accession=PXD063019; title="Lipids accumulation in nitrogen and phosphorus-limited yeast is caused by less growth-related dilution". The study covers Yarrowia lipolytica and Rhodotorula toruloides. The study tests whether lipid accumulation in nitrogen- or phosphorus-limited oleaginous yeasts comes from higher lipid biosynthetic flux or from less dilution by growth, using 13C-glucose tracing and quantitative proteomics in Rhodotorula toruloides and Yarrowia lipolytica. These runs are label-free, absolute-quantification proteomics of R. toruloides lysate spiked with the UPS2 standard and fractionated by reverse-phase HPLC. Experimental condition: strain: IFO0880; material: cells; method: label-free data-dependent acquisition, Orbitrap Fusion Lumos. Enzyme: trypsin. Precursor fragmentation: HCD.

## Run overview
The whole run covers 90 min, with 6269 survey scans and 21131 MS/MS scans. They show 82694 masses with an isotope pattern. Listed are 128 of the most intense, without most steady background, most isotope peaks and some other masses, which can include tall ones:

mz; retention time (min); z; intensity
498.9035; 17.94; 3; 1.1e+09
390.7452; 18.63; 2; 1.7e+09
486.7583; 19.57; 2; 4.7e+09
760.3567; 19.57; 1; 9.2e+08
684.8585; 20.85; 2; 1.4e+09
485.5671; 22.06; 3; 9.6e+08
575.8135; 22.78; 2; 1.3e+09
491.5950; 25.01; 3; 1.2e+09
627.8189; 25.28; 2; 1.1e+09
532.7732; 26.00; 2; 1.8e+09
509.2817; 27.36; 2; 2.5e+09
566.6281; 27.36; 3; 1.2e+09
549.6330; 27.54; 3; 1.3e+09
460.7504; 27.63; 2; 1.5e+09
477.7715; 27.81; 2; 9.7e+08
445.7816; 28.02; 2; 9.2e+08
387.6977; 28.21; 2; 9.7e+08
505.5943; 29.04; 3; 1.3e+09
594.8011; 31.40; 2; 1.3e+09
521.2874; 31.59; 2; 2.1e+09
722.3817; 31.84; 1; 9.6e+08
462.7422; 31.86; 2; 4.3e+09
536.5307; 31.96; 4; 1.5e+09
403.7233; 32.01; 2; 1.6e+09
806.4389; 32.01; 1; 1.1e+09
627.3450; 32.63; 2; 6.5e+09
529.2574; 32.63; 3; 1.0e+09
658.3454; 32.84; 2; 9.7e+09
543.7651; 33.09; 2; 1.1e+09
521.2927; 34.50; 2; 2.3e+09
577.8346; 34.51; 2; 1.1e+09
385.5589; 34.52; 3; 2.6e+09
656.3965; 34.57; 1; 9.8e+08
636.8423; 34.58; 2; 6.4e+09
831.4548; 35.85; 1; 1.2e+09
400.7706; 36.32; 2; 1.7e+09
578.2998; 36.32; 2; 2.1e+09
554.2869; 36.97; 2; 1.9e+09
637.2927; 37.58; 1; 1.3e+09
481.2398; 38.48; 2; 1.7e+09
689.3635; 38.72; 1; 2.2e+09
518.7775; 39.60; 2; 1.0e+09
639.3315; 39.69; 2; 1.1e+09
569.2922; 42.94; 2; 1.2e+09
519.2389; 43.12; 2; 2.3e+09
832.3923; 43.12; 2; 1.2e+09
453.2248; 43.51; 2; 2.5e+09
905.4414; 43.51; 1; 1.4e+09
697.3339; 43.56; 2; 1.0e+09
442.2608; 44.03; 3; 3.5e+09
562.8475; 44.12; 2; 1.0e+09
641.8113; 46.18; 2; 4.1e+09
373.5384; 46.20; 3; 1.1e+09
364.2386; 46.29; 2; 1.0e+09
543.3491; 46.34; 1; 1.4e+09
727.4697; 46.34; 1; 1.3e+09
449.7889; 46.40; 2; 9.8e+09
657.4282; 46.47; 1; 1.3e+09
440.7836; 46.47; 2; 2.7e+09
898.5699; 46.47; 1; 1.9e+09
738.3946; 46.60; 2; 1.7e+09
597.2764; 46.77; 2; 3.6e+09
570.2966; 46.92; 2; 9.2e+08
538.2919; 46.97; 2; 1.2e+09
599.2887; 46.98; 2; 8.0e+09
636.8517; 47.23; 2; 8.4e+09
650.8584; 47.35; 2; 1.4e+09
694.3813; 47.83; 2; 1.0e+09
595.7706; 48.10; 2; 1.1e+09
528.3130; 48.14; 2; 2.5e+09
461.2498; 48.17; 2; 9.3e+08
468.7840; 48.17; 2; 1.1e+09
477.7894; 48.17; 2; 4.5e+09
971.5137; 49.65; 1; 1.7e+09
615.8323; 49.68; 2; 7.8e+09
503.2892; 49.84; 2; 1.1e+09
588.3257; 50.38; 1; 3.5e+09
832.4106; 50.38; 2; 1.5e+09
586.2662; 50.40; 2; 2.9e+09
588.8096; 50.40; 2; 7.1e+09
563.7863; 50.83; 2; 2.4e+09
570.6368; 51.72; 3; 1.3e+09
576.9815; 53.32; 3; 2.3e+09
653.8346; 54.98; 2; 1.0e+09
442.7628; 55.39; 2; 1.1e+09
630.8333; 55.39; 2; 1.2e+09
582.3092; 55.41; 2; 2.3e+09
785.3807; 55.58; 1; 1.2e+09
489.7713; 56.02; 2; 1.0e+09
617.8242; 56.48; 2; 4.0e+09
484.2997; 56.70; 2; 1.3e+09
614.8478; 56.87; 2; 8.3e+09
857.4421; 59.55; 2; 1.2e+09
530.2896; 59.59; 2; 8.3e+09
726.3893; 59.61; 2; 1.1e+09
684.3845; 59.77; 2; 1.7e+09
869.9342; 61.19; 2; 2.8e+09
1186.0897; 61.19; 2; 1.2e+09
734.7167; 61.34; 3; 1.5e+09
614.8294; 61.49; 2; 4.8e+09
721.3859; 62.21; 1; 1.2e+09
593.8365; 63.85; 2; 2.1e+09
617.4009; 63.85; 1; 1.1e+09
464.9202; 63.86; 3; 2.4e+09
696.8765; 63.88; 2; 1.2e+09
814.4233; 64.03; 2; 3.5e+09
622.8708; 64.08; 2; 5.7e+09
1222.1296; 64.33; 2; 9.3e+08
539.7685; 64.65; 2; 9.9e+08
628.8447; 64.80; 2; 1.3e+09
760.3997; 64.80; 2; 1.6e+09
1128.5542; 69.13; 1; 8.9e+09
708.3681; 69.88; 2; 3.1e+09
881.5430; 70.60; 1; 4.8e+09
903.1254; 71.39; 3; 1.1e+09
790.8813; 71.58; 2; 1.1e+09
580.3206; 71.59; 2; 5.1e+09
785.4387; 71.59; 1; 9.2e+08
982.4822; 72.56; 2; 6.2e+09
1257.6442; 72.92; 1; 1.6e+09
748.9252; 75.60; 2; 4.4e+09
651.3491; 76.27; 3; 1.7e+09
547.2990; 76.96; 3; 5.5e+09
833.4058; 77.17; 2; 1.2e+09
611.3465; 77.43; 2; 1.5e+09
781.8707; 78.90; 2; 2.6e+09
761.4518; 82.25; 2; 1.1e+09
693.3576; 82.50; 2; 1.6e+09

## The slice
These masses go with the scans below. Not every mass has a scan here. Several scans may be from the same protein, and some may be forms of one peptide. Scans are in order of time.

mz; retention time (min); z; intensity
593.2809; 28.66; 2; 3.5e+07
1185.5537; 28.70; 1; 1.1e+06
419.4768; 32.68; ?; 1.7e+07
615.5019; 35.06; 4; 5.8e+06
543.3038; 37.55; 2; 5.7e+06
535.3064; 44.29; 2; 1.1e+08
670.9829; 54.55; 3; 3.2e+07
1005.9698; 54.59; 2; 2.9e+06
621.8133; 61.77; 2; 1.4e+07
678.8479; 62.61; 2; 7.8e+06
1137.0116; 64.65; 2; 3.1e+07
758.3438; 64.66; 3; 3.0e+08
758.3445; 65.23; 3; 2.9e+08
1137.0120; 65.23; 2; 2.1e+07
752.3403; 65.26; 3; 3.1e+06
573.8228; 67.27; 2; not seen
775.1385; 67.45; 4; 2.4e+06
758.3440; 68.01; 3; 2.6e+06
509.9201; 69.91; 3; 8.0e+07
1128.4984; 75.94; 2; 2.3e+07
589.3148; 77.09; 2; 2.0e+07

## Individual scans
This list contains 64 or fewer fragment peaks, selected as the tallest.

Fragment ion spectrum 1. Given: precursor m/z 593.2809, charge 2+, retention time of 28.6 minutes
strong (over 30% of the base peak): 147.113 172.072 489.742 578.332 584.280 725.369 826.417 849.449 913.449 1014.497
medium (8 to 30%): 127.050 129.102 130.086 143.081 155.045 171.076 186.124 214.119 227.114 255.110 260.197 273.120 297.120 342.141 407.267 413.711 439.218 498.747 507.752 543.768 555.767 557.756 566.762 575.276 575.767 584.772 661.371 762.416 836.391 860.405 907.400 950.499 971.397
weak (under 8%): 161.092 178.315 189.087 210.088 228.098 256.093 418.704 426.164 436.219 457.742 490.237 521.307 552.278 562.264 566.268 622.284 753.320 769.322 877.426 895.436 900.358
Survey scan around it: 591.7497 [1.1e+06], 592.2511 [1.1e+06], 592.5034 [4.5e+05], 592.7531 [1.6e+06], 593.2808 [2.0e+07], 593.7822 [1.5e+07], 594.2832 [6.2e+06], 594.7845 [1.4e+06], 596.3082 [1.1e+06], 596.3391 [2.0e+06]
Peaks accounted for: y8 at 913.449, y7 at 826.417, b2 at 172.072, y5 at 578.332, y6 at 725.369, y9 at 1014.497, y1 at 147.113, parent-18^2 at 584.280, y8-64 at 849.449, b3 at 273.120, y7-64 at 762.416, y9-18^2 at 498.747, b2-17 at 155.045, y9-64 at 950.499, y9^2 at 507.752, y2 at 260.197, y1-17 at 130.086, y7^2 at 413.711, y6-64 at 661.371, y3 at 407.267, b4-18 at 342.141, parent-17^2 at 584.772, b3-18 at 255.110, internal TS-18 at 171.076, y1-18 at 129.102, y10-18^2 at 555.767, b3-17 at 256.093, internal TS at 189.087, y8-18 at 895.436, internal TS-28 at 161.092, y4 at 521.307
Match: GNTSTM[Oxidation]GNFIK (secure)

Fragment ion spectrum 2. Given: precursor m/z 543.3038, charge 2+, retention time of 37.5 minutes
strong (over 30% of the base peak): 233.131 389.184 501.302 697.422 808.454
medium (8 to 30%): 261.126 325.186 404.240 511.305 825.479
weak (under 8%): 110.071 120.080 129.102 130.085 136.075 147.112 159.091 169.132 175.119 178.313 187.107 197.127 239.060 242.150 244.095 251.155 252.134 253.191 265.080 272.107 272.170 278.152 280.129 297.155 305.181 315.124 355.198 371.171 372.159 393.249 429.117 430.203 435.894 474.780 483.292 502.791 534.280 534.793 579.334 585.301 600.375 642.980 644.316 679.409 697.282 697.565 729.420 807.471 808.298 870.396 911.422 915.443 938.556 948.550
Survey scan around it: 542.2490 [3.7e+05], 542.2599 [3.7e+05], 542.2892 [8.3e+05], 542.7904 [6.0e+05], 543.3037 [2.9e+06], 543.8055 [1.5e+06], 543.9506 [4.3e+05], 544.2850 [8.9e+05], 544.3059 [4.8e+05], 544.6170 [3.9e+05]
Peaks accounted for: y7 at 697.422, y5 at 501.302, a2 at 233.131, b3 at 389.184, y8-17 at 808.454, b2 at 261.126, b3-64 at 325.186, parent-64^2 at 511.305, y8 at 825.479, y8-18^2 at 404.240, y3 at 305.181, y1 at 147.112, y8-18 at 807.471, y5-18 at 483.292, parent-17^2 at 534.793, y1-18 at 129.102, y7-18 at 679.409, b2-64 at 197.127, y6 at 600.375, y9 at 938.556, y1-17 at 130.085, y5-18^2 at 242.150, internal PVPV at 393.249, b5 at 585.301, b3-18 at 371.171, y5^2 at 251.155, internal PVGT at 355.198, b3-17 at 372.159
Match: M[Oxidation]LQPVPVGTK (secure)

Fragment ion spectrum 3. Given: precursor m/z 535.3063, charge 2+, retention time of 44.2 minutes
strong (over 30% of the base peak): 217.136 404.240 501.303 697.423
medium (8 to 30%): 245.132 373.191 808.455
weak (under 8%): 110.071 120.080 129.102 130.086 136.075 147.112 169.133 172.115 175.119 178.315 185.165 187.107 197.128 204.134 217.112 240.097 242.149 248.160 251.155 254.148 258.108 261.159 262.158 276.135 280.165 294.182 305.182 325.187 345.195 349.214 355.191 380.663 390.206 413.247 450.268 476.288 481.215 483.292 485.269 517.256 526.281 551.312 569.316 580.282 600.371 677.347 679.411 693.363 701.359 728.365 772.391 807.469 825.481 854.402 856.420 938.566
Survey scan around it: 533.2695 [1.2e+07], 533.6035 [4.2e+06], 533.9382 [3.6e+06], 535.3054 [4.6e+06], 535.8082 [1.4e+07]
Compared with scan 2, this peptide measures about 16.00 Da lighter. Shared peaks include scan 2's y1, y3, y5, y5^2, y6, y7, y8 and y9. Moved by the same mass: scan 2's b2 to 245.132, b3 to 373.191, b5 to 569.316.
Peaks accounted for: y7 at 697.423, y5 at 501.303, a2 at 217.136, y8-18^2 at 404.240, y8-17 at 808.455, b2 at 245.132, b3 at 373.191, y5-18^2 at 242.149, y8 at 825.481, y3 at 305.182, y8-18 at 807.469, y9 at 938.566, y6 at 600.371, internal PV-28 at 169.133, y1 at 147.112, y5-18 at 483.292, internal PV at 197.128, y1-18 at 129.102, y7-18 at 679.411, y2 at 248.160, y5^2 at 251.155, internal PVPVG at 450.268, internal PVG at 254.148, a3 at 345.195, y8^2 at 413.247, y1-17 at 130.086, y7^2 at 349.214, b5 at 569.316, internal QPV at 325.187, internal PVP at 294.182
Match: MLQPVPVGTK (secure)

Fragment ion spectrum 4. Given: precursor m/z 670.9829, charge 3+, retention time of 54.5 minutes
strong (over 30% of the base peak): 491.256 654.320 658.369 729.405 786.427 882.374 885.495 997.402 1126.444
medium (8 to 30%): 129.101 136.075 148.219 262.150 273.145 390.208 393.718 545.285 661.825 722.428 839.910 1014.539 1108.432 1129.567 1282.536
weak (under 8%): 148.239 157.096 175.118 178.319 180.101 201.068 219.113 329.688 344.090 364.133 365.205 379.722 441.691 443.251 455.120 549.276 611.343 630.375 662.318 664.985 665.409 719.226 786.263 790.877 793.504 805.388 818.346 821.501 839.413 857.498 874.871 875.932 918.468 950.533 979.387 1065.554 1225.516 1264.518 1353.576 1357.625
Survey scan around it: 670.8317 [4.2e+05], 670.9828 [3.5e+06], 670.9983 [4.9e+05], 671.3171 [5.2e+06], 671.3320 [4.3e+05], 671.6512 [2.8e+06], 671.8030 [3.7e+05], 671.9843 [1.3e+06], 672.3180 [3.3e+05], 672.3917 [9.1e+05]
Peaks accounted for: b7 at 786.427, y8 at 1126.444, y7 at 997.402, y6 at 882.374, y4 at 491.256, y5 at 654.320, b6 at 729.405, b8 at 885.495, b5 at 658.369, y10 at 1282.536, b4 at 545.285, y8-18 at 1108.432, y3 at 390.208, internal GV-28 at 129.101, b7^2 at 393.718, y2 at 262.150, b7-64 at 722.428, b4^2 at 273.145, imm Y at 136.075, b9 at 1014.539, b10 at 1129.567, b8^2 at 443.251, b8-64 at 821.501, y1 at 175.118, b6-64 at 665.409, a8 at 857.498, internal DC[Nethylmaleimide] at 344.090, y10-18 at 1264.518, internal GV at 157.096, b5^2 at 329.688, y11 at 1353.576, parent-18^3 at 664.985, y9 at 1225.516, y6^2 at 441.691, a5 at 630.375, b11 at 1357.625, b6^2 at 365.205, b9-64 at 950.533, y7-18 at 979.387
Match: RM[Oxidation]LQLAGVEDC[Nethylmaleimide]YTQSR (secure)

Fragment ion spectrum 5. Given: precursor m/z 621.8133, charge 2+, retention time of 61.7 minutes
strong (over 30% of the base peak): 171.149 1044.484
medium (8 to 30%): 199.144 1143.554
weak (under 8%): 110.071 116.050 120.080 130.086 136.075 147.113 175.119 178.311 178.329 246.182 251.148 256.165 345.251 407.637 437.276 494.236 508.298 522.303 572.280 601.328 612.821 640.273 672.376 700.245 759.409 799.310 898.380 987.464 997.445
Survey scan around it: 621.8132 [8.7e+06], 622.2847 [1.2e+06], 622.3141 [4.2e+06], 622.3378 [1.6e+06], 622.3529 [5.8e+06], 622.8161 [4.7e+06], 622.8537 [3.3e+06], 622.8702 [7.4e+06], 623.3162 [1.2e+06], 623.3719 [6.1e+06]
Peaks accounted for: y8 at 1044.484, a2 at 171.149, b2 at 199.144, y9 at 1143.554, y6 at 759.409, y7 at 987.464, b7 at 898.380, y9^2 at 572.280, b6 at 799.310, y1 at 147.113, y2 at 246.182, b3 at 256.165, y7^2 at 494.236, y3 at 345.251, y5 at 672.376, y1-17 at 130.086, b8 at 997.445
Match: VVGC[Nethylmaleimide]SC[Nethylmaleimide]VVVK (secure)

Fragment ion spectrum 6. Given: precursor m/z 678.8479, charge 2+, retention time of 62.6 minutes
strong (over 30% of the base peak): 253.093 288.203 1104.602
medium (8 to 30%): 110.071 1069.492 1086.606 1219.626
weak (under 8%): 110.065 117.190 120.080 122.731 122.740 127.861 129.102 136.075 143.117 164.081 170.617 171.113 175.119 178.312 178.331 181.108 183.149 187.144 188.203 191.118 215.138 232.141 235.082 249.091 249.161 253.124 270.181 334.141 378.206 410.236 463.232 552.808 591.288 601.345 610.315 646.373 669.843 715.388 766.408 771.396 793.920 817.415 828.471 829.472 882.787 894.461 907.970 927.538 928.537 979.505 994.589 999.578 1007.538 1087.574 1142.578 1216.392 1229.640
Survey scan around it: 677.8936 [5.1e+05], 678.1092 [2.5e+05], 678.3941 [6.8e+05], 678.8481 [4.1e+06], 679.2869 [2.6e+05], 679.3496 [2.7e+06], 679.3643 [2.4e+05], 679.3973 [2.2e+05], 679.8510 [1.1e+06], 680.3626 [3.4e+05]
Peaks accounted for: y9 at 1104.602, b2 at 253.093, y2 at 288.203, b9 at 1069.492, y10 at 1219.626, imm H at 110.071, y7 at 894.461, y6 at 766.408, y9^2 at 552.808, parent-18^2 at 669.843, y10^2 at 610.315, y8 at 1007.538, y1 at 175.119, y9-17 at 1087.574, b2-18 at 235.082, b4 at 463.232, b5 at 591.288, imm Y at 136.075
Match: HDPLQSYLDLR (secure)
Another precursor seems to contribute: GLVSAVINQQIGR, 2+, precursor 677.89. Ions: b2 at 171.113, y2 at 232.141, b3 at 270.181, y6 at 715.388, y7 at 828.471, y8 at 927.538

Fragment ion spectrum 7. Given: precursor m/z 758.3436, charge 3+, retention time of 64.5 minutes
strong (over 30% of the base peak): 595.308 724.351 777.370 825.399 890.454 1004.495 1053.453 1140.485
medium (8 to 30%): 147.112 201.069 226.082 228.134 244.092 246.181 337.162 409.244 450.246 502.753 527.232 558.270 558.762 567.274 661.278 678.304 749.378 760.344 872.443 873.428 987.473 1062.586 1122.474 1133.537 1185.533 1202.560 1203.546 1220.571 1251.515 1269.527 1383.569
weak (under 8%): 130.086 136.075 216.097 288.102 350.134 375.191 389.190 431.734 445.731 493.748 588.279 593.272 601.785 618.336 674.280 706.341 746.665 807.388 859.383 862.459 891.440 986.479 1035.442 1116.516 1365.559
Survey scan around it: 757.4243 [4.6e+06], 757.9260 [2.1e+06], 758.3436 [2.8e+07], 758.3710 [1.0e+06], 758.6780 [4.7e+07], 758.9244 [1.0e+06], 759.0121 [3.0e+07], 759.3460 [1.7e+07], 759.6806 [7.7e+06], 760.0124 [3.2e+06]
Peaks accounted for: y9 at 1140.485, y8 at 1053.453, b6 at 777.370, y7 at 825.399, b7 at 890.454, y5 at 595.308, y6 at 724.351, b8 at 1004.495, y10 at 1269.527, b5 at 678.304, y11 at 1383.569, internal NE at 244.092, b6-17 at 760.344, y3 at 409.244, b9 at 1133.537, b9^2 at 567.274, y1 at 147.112, b8^2 at 502.753, b9-17^2 at 558.762, internal NE-18 at 226.082, b8-17 at 987.473, y8^2 at 527.232, y2 at 246.181, b7-17 at 873.428, b10 at 1220.571, b5-17 at 661.278, y10-18 at 1251.515, b9-18^2 at 558.270, b7-18 at 872.443, b10-18 at 1202.560, internal LN at 228.134, y9-18 at 1122.474, b4 at 450.246, b3 at 337.162, b10-17 at 1203.546, a6 at 749.378, b9-17 at 1116.516, y1-17 at 130.086, a7 at 862.459, b6^2 at 389.190, y6-18 at 706.341, imm Y at 136.075, b8-18^2 at 493.748, b10-18^2 at 601.785, y8-18 at 1035.442, b7^2 at 445.731, internal NE-28 at 216.097, y7-18 at 807.388, b8-18 at 986.479, internal GEY at 350.134, y11-18 at 1365.559
Match: QAHLC[Nethylmaleimide]VLNESC[Nethylmaleimide]TEGEYVK (secure)

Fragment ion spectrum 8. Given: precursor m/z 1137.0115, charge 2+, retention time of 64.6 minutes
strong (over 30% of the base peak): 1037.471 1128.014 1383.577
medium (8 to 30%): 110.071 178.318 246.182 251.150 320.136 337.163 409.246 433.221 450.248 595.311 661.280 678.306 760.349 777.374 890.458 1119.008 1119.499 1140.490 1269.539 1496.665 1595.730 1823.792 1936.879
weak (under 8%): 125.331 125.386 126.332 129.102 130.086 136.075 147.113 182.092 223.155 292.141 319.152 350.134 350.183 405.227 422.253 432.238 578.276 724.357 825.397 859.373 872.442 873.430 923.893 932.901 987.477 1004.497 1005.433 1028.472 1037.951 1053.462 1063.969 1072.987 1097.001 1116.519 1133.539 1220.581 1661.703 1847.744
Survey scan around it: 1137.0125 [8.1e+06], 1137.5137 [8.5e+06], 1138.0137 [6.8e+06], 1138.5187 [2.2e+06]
Same neutral mass as scan 7, in a different charge state and at about the same time. The peaks in common include scan 7's y3, y5, y6, y7, y8, y9, y10 and y11.
Peaks accounted for: parent-18^2 at 1128.014, y16^2 at 1037.471, y11 at 1383.577, y14 at 1823.792, b3 at 337.163, y12 at 1496.665, y13 at 1595.730, y9 at 1140.490, b3-17 at 320.136, b4 at 450.248, y5 at 595.311, b6 at 777.374, y3 at 409.246, imm H at 110.071, y15 at 1936.879, b5-17 at 661.280, y10 at 1269.539, b5 at 678.306, b6-17 at 760.349, b7 at 890.458, b4-17 at 433.221, y2 at 246.182, internal HL at 251.150, b15-18^2 at 923.893, b3-18 at 319.152, y1 at 147.113, imm Y at 136.075, b4-18 at 432.238, y8 at 1053.462, b9 at 1133.539, b7-17 at 873.430, y7 at 825.397, b15^2 at 932.901, a4 at 422.253, b9-17 at 1116.519, internal HL-28 at 223.155, y17^2 at 1072.987, b8-17 at 987.477, internal HLC[Nethylmaleimide]V at 578.276, y6 at 724.357, y1-18 at 129.102, b7-18 at 872.442, b16-18^2 at 1005.433, y1-17 at 130.086, internal GEY at 350.134, b14-18^2 at 859.373, y16-18^2 at 1028.472, b2-18 at 182.092, b10 at 1220.581, b8 at 1004.497, b13-17 at 1661.703, b15-17 at 1847.744, b17^2 at 1063.969
Match: QAHLC[Nethylmaleimide]VLNESC[Nethylmaleimide]TEGEYVK (secure)

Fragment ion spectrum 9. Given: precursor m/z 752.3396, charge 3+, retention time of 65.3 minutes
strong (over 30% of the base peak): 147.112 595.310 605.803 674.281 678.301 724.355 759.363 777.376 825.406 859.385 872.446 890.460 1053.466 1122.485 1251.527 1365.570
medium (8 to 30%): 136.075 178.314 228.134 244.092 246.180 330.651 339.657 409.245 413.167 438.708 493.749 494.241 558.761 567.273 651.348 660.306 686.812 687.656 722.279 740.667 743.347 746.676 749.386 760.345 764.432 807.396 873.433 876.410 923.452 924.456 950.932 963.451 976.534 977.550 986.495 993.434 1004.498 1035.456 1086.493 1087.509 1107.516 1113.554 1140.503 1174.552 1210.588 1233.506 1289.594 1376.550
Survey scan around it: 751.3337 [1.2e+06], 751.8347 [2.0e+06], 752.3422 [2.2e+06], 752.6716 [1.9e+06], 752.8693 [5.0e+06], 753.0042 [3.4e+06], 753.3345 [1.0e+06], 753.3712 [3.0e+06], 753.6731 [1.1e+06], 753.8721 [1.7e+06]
Compared with scan 8, this peptide measures about 18.01 Da lighter. Shared peaks include scan 8's b8, y1, y2, y3, y5, y6, y7 and y8. Shifted by that mass: scan 8's y9 to 1122.485, y10 to 1251.527, y11 to 1365.570.
Peaks accounted for: b6 at 777.376, b7 at 890.460, y8 at 1053.466, y9 at 1122.485, b5 at 678.301, y7 at 825.406, y11-18^2 at 674.281, y5 at 595.310, y11 at 1365.570, b7-18 at 872.446, y10 at 1251.527, b6-18 at 759.363, y1 at 147.112, y6 at 724.355, b14^2 at 859.385, b6-17 at 760.345, parent-17^3 at 746.676, imm Y at 136.075, b8 at 1004.498, internal NE at 244.092, b9-17^2 at 558.761, internal LN at 228.134, y8-18 at 1035.456, y15-18^2 at 950.932, b5-18^2 at 330.651, b8-17^2 at 494.241, b8-18^2 at 493.749, b7-17 at 873.433, y10-18 at 1233.506, y3 at 409.245, y7-18 at 807.396, y2 at 246.180, b8-18 at 986.495, b5^2 at 339.657, b9^2 at 567.273, b5-18 at 660.306
Match: QAHLC[Nethylmaleimide]VLNES[Dehydrated]C[Nethylmaleimide]TEGEYVK (favoured) / QAHLC[Nethylmaleimide]VLNESC[Nethylmaleimide]T[Dehydrated]EGEYVK (outside chance)
The site of the modification is ambiguous.

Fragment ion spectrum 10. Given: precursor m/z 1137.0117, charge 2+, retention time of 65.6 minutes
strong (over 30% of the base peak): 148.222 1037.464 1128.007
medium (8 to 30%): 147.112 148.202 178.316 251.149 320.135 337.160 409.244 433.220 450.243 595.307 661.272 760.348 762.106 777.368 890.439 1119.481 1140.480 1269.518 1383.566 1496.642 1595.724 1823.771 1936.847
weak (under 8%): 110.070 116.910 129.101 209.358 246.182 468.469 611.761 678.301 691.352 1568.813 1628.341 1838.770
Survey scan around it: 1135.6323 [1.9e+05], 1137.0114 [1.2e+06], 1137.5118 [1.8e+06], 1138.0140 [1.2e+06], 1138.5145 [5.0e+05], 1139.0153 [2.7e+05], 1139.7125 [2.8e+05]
The same neutral mass as scan 7, at another charge. Shared peaks include scan 7's b7, y1, y2, y3, y5, y9, y10 and y11.
Peaks accounted for: parent-18^2 at 1128.007, y16^2 at 1037.464, y11 at 1383.566, b3 at 337.160, y12 at 1496.642, y14 at 1823.771, b6 at 777.368, b5-17 at 661.272, y9 at 1140.480, y3 at 409.244, b3-17 at 320.135, b4 at 450.243, y13 at 1595.724, b6-17 at 760.348, y10 at 1269.518, y5 at 595.307, y15 at 1936.847, b4-17 at 433.220, y1 at 147.112, b7 at 890.439, internal HL at 251.149, b5 at 678.301, y2 at 246.182, y1-18 at 129.101, imm H at 110.070
Match: QAHLC[Nethylmaleimide]VLNESC[Nethylmaleimide]TEGEYVK (secure)

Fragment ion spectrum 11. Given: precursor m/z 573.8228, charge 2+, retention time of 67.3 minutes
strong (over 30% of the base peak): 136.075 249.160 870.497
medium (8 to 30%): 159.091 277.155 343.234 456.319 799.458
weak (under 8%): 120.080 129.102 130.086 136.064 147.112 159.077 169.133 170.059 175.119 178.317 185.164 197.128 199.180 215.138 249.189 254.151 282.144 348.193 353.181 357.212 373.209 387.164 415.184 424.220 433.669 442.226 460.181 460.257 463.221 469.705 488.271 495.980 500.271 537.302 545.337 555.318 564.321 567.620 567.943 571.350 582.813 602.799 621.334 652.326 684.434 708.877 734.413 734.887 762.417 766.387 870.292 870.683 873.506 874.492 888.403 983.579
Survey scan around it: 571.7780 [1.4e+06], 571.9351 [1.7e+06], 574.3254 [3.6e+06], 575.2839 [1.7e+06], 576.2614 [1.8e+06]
Peaks accounted for: y8 at 870.497, a2 at 249.160, imm Y at 136.075, y3 at 343.234, b2 at 277.155, y7 at 799.458, y4 at 456.319, y9 at 983.579, y6 at 684.434, y1 at 147.112, internal ADLD at 415.184, y5 at 571.350, internal PV at 197.128, internal PV-28 at 169.133, y1-18 at 129.102, b3 at 348.193, y1-17 at 130.086, b4 at 463.221
Match: YIADLDIPVK (secure)

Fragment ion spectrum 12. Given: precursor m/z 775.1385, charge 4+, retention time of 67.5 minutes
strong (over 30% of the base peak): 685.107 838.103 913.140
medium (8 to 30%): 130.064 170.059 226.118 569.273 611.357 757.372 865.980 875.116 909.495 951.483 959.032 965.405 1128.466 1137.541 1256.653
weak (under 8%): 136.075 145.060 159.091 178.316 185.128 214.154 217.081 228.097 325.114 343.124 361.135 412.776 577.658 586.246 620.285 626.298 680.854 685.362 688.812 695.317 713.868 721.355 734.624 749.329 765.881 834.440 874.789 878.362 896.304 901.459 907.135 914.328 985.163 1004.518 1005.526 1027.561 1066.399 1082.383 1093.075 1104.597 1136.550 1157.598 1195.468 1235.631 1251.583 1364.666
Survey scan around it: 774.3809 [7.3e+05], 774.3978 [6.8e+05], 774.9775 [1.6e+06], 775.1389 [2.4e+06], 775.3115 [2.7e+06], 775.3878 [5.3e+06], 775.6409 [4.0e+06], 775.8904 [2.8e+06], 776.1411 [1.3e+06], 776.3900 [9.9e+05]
Peaks accounted for: y23^3 at 838.103, y25^3 at 913.140, y17^2 at 909.495, y23^2 at 1256.653, y16^2 at 865.980, y11^2 at 611.357, internal PQ at 226.118, y26^3 at 951.483, y18^2 at 959.032, y19^2 at 1027.561, b3-18 at 228.097, b4 at 361.135, b6 at 586.246, y27^3 at 985.163, b4-18 at 343.124, y7^2 at 412.776, internal TD at 217.081, b2 at 145.060, y20^2 at 1093.075, y16^3 at 577.658, internal PTEMHV at 695.317, internal LA at 185.128, y26^4 at 713.868, y21^2 at 1157.598
Match: GSTDPQPTEMHVSPSPLDAPNDLALVRPR (probable)

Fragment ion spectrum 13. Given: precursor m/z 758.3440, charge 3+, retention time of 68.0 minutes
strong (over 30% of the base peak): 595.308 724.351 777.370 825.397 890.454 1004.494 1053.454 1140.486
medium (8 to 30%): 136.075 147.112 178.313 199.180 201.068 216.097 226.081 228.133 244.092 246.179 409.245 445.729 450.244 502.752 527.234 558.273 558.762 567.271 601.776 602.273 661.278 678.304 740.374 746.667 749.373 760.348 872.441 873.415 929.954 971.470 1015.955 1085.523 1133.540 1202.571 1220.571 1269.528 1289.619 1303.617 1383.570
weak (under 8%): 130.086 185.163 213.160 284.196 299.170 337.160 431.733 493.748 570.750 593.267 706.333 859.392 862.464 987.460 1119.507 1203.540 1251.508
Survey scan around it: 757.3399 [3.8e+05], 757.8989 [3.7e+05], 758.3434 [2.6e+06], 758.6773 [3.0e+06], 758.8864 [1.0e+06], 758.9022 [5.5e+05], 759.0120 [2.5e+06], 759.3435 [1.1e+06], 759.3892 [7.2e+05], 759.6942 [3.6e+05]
The same precursor as scan 7, but 3 min later. Recurring here: that scan's y5, y6, y7, y8, y8^2, y9, y10 and y11.
Peaks accounted for: y9 at 1140.486, y8 at 1053.454, b6 at 777.370, y7 at 825.397, b7 at 890.454, y5 at 595.308, y6 at 724.351, b8 at 1004.494, y10 at 1269.528, y11 at 1383.570, a6 at 749.373, b9 at 1133.540, internal NE at 244.092, y1 at 147.112, b5 at 678.304, y3 at 409.245, b6-17 at 760.348, b8^2 at 502.752, b9-17^2 at 558.762, b9^2 at 567.271, internal LN at 228.133, b10 at 1220.571, b10-18 at 1202.571, b7-18 at 872.441, y2 at 246.179, b10-17^2 at 602.273, b9-18^2 at 558.273, y8^2 at 527.234, internal NE-18 at 226.081, b4 at 450.244, b5-17 at 661.278, imm Y at 136.075, b7^2 at 445.729, internal NE-28 at 216.097, internal VL at 213.160, internal VL-28 at 185.163, y10-18 at 1251.508, b10-17 at 1203.540, b3 at 337.160, b8-18^2 at 493.748, y6-18 at 706.333, a7 at 862.464, y1-17 at 130.086, y9^2 at 570.750
Match: QAHLC[Nethylmaleimide]VLNESC[Nethylmaleimide]TEGEYVK (secure)

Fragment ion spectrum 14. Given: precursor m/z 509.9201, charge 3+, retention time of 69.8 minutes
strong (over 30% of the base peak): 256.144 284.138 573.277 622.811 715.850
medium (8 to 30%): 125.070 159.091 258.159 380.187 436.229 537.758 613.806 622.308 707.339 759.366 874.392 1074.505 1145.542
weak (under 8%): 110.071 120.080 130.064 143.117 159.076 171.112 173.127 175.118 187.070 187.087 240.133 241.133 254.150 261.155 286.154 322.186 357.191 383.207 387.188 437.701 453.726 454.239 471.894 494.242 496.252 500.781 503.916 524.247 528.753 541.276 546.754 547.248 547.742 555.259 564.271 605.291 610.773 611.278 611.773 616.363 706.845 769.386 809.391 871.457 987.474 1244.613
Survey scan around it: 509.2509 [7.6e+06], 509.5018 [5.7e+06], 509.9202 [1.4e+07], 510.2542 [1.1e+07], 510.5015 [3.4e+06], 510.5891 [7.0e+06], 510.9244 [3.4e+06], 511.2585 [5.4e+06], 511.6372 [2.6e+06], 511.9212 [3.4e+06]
Peaks accounted for: no ion series assigned
Match: no confident match

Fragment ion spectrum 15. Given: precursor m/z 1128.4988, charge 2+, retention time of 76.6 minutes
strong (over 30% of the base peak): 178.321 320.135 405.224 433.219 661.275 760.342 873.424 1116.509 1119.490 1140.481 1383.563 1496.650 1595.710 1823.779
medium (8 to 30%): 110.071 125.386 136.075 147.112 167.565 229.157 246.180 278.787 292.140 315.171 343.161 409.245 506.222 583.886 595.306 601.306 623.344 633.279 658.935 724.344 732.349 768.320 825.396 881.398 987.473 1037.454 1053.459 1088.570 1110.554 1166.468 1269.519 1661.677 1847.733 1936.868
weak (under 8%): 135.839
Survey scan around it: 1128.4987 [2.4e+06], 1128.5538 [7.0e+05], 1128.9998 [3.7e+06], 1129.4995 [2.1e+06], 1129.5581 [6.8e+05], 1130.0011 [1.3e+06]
Against scan 8, this peptide measures about 17.03 Da lighter. The peaks in common include that scan's y9, y10, y11, y12, y13, y14, y15 and y16^2. Moved by the same mass: that scan's b3 to 320.135, b4 to 433.219, b5 to 661.275, b6 to 760.342, b7 to 873.424.
Peaks accounted for: b3 at 320.135, b6 at 760.342, y12 at 1496.650, b5 at 661.275, b4 at 433.219, y11 at 1383.563, y14 at 1823.779, parent-18^2 at 1119.490, b7 at 873.424, b9 at 1116.509, y9 at 1140.481, a4 at 405.224, y13 at 1595.710, y10 at 1269.519, b8 at 987.473, y15 at 1936.868, y5 at 595.306, a6 at 732.349, y3 at 409.245, y16^2 at 1037.454, a3 at 292.140, b15 at 1847.733, imm H at 110.071, y1 at 147.112, y8 at 1053.459, imm Y at 136.075, b13 at 1661.677, a5 at 633.279, y7 at 825.396, y2 at 246.180, y6 at 724.344, y2-17 at 229.157
Match: [Gln->pyro-Glu]-QAHLC[Nethylmaleimide]VLNESC[Nethylmaleimide]TEGEYVK (secure)

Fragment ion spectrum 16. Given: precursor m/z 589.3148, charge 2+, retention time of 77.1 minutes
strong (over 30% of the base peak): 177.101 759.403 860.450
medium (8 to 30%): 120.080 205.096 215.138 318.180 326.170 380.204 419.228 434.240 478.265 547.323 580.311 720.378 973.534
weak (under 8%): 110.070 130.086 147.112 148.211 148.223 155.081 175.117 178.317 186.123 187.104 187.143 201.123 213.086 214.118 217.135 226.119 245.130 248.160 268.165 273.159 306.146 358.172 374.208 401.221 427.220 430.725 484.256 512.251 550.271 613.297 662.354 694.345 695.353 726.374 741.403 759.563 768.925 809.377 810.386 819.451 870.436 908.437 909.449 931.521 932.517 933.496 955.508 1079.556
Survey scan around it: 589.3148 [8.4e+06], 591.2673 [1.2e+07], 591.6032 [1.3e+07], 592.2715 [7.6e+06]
Peaks accounted for: y6 at 759.403, y7 at 860.450, a2 at 177.101, y8 at 973.534, b2 at 205.096, b3 at 318.180, parent-18^2 at 580.311, b4 at 419.228, y6^2 at 380.204, internal LT at 215.138, imm F at 120.080, y8-18^2 at 478.265, y4 at 547.323, internal PDL at 326.170, y3 at 434.240, internal LT-28 at 187.143, b6-18 at 613.297, y2 at 248.160, b4-18 at 401.221, internal PDLW at 512.251, y1 at 147.112, y5 at 662.354, y7^2 at 430.725, internal PD at 213.086, y1-17 at 130.086, b7-18 at 726.374, internal LTPD at 427.220
Match: GFLTPDLWTK (secure)

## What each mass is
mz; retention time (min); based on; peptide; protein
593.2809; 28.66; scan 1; GNTSTM[Oxidation]GNFIK; Small ribosomal subunit protein uS5 (A0A061AXW8)
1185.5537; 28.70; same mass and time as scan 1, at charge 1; GNTSTM[Oxidation]GNFIK; Small ribosomal subunit protein uS5 (A0A061AXW8)
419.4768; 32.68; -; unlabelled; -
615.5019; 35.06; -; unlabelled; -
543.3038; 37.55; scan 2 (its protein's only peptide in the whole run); M[Oxidation]LQPVPVGTK; Sperm nuclear basic protein PL-I isoform PLIb (A0A2T0AEN3) (rests on one peptide)
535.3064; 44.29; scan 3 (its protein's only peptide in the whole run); MLQPVPVGTK; Sperm nuclear basic protein PL-I isoform PLIb (A0A2T0AEN3) (rests on one peptide)
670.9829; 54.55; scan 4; RM[Oxidation]LQLAGVEDC[Nethylmaleimide]YTQSR; Small ribosomal subunit protein uS5 (A0A061AXW8)
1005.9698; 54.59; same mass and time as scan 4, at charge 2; RM[Oxidation]LQLAGVEDC[Nethylmaleimide]YTQSR; Small ribosomal subunit protein uS5 (A0A061AXW8)
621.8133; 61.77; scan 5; VVGC[Nethylmaleimide]SC[Nethylmaleimide]VVVK; 40S ribosomal protein S12 (A0A511KGH5)
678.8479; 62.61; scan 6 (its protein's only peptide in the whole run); HDPLQSYLDLR; BY PROTMAP: gi|342319019|gb|EGU10971.1| Proteophosphoglycan ppg4 [Rhodotorula glutinis ATCC 204091] (A0A0K3CNX1) (rests on one peptide)
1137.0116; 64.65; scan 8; QAHLC[Nethylmaleimide]VLNESC[Nethylmaleimide]TEGEYVK; 40S ribosomal protein S12 (A0A511KGH5)
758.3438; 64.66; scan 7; QAHLC[Nethylmaleimide]VLNESC[Nethylmaleimide]TEGEYVK; 40S ribosomal protein S12 (A0A511KGH5)
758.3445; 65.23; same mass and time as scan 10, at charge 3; QAHLC[Nethylmaleimide]VLNESC[Nethylmaleimide]TEGEYVK; 40S ribosomal protein S12 (A0A511KGH5)
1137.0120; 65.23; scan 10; QAHLC[Nethylmaleimide]VLNESC[Nethylmaleimide]TEGEYVK; 40S ribosomal protein S12 (A0A511KGH5)
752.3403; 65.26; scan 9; QAHLC[Nethylmaleimide]VLNES[Dehydrated]C[Nethylmaleimide]TEGEYVK (site uncertain); 40S ribosomal protein S12 (A0A511KGH5)
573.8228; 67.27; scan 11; YIADLDIPVK; Phosphomannomutase (A0A061ANC2)
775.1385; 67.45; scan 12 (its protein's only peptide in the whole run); GSTDPQPTEMHVSPSPLDAPNDLALVRPR; BY PROTMAP: gi|342319833|gb|EGU11779.1| Proteophosphoglycan ppg4 [Rhodotorula glutinis ATCC 204091] (A0A0K3CD74) (rests on one peptide)
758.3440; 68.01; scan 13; QAHLC[Nethylmaleimide]VLNESC[Nethylmaleimide]TEGEYVK; 40S ribosomal protein S12 (A0A511KGH5)
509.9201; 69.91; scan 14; unlabelled; -
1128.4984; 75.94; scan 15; [Gln->pyro-Glu]-QAHLC[Nethylmaleimide]VLNESC[Nethylmaleimide]TEGEYVK; 40S ribosomal protein S12 (A0A511KGH5)
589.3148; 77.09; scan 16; GFLTPDLWTK; Small ribosomal subunit protein uS5 (A0A061AXW8)

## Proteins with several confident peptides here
- Scans 1, 4 and 16: 3 peptides of Small ribosomal subunit protein uS5 (FGENESH: predicted gene_3.548, A0A061AXW8). These scans cover residues 189-215 and 226-235 of its 258 residues.
- Scans 5, 7, 8, 9, 10, 13 and 15: 2 peptides of 40S ribosomal protein S12 (Rt10032_c07g3032, A0A511KGH5). These scans cover residues 63-80 and 120-129 of its 194 residues.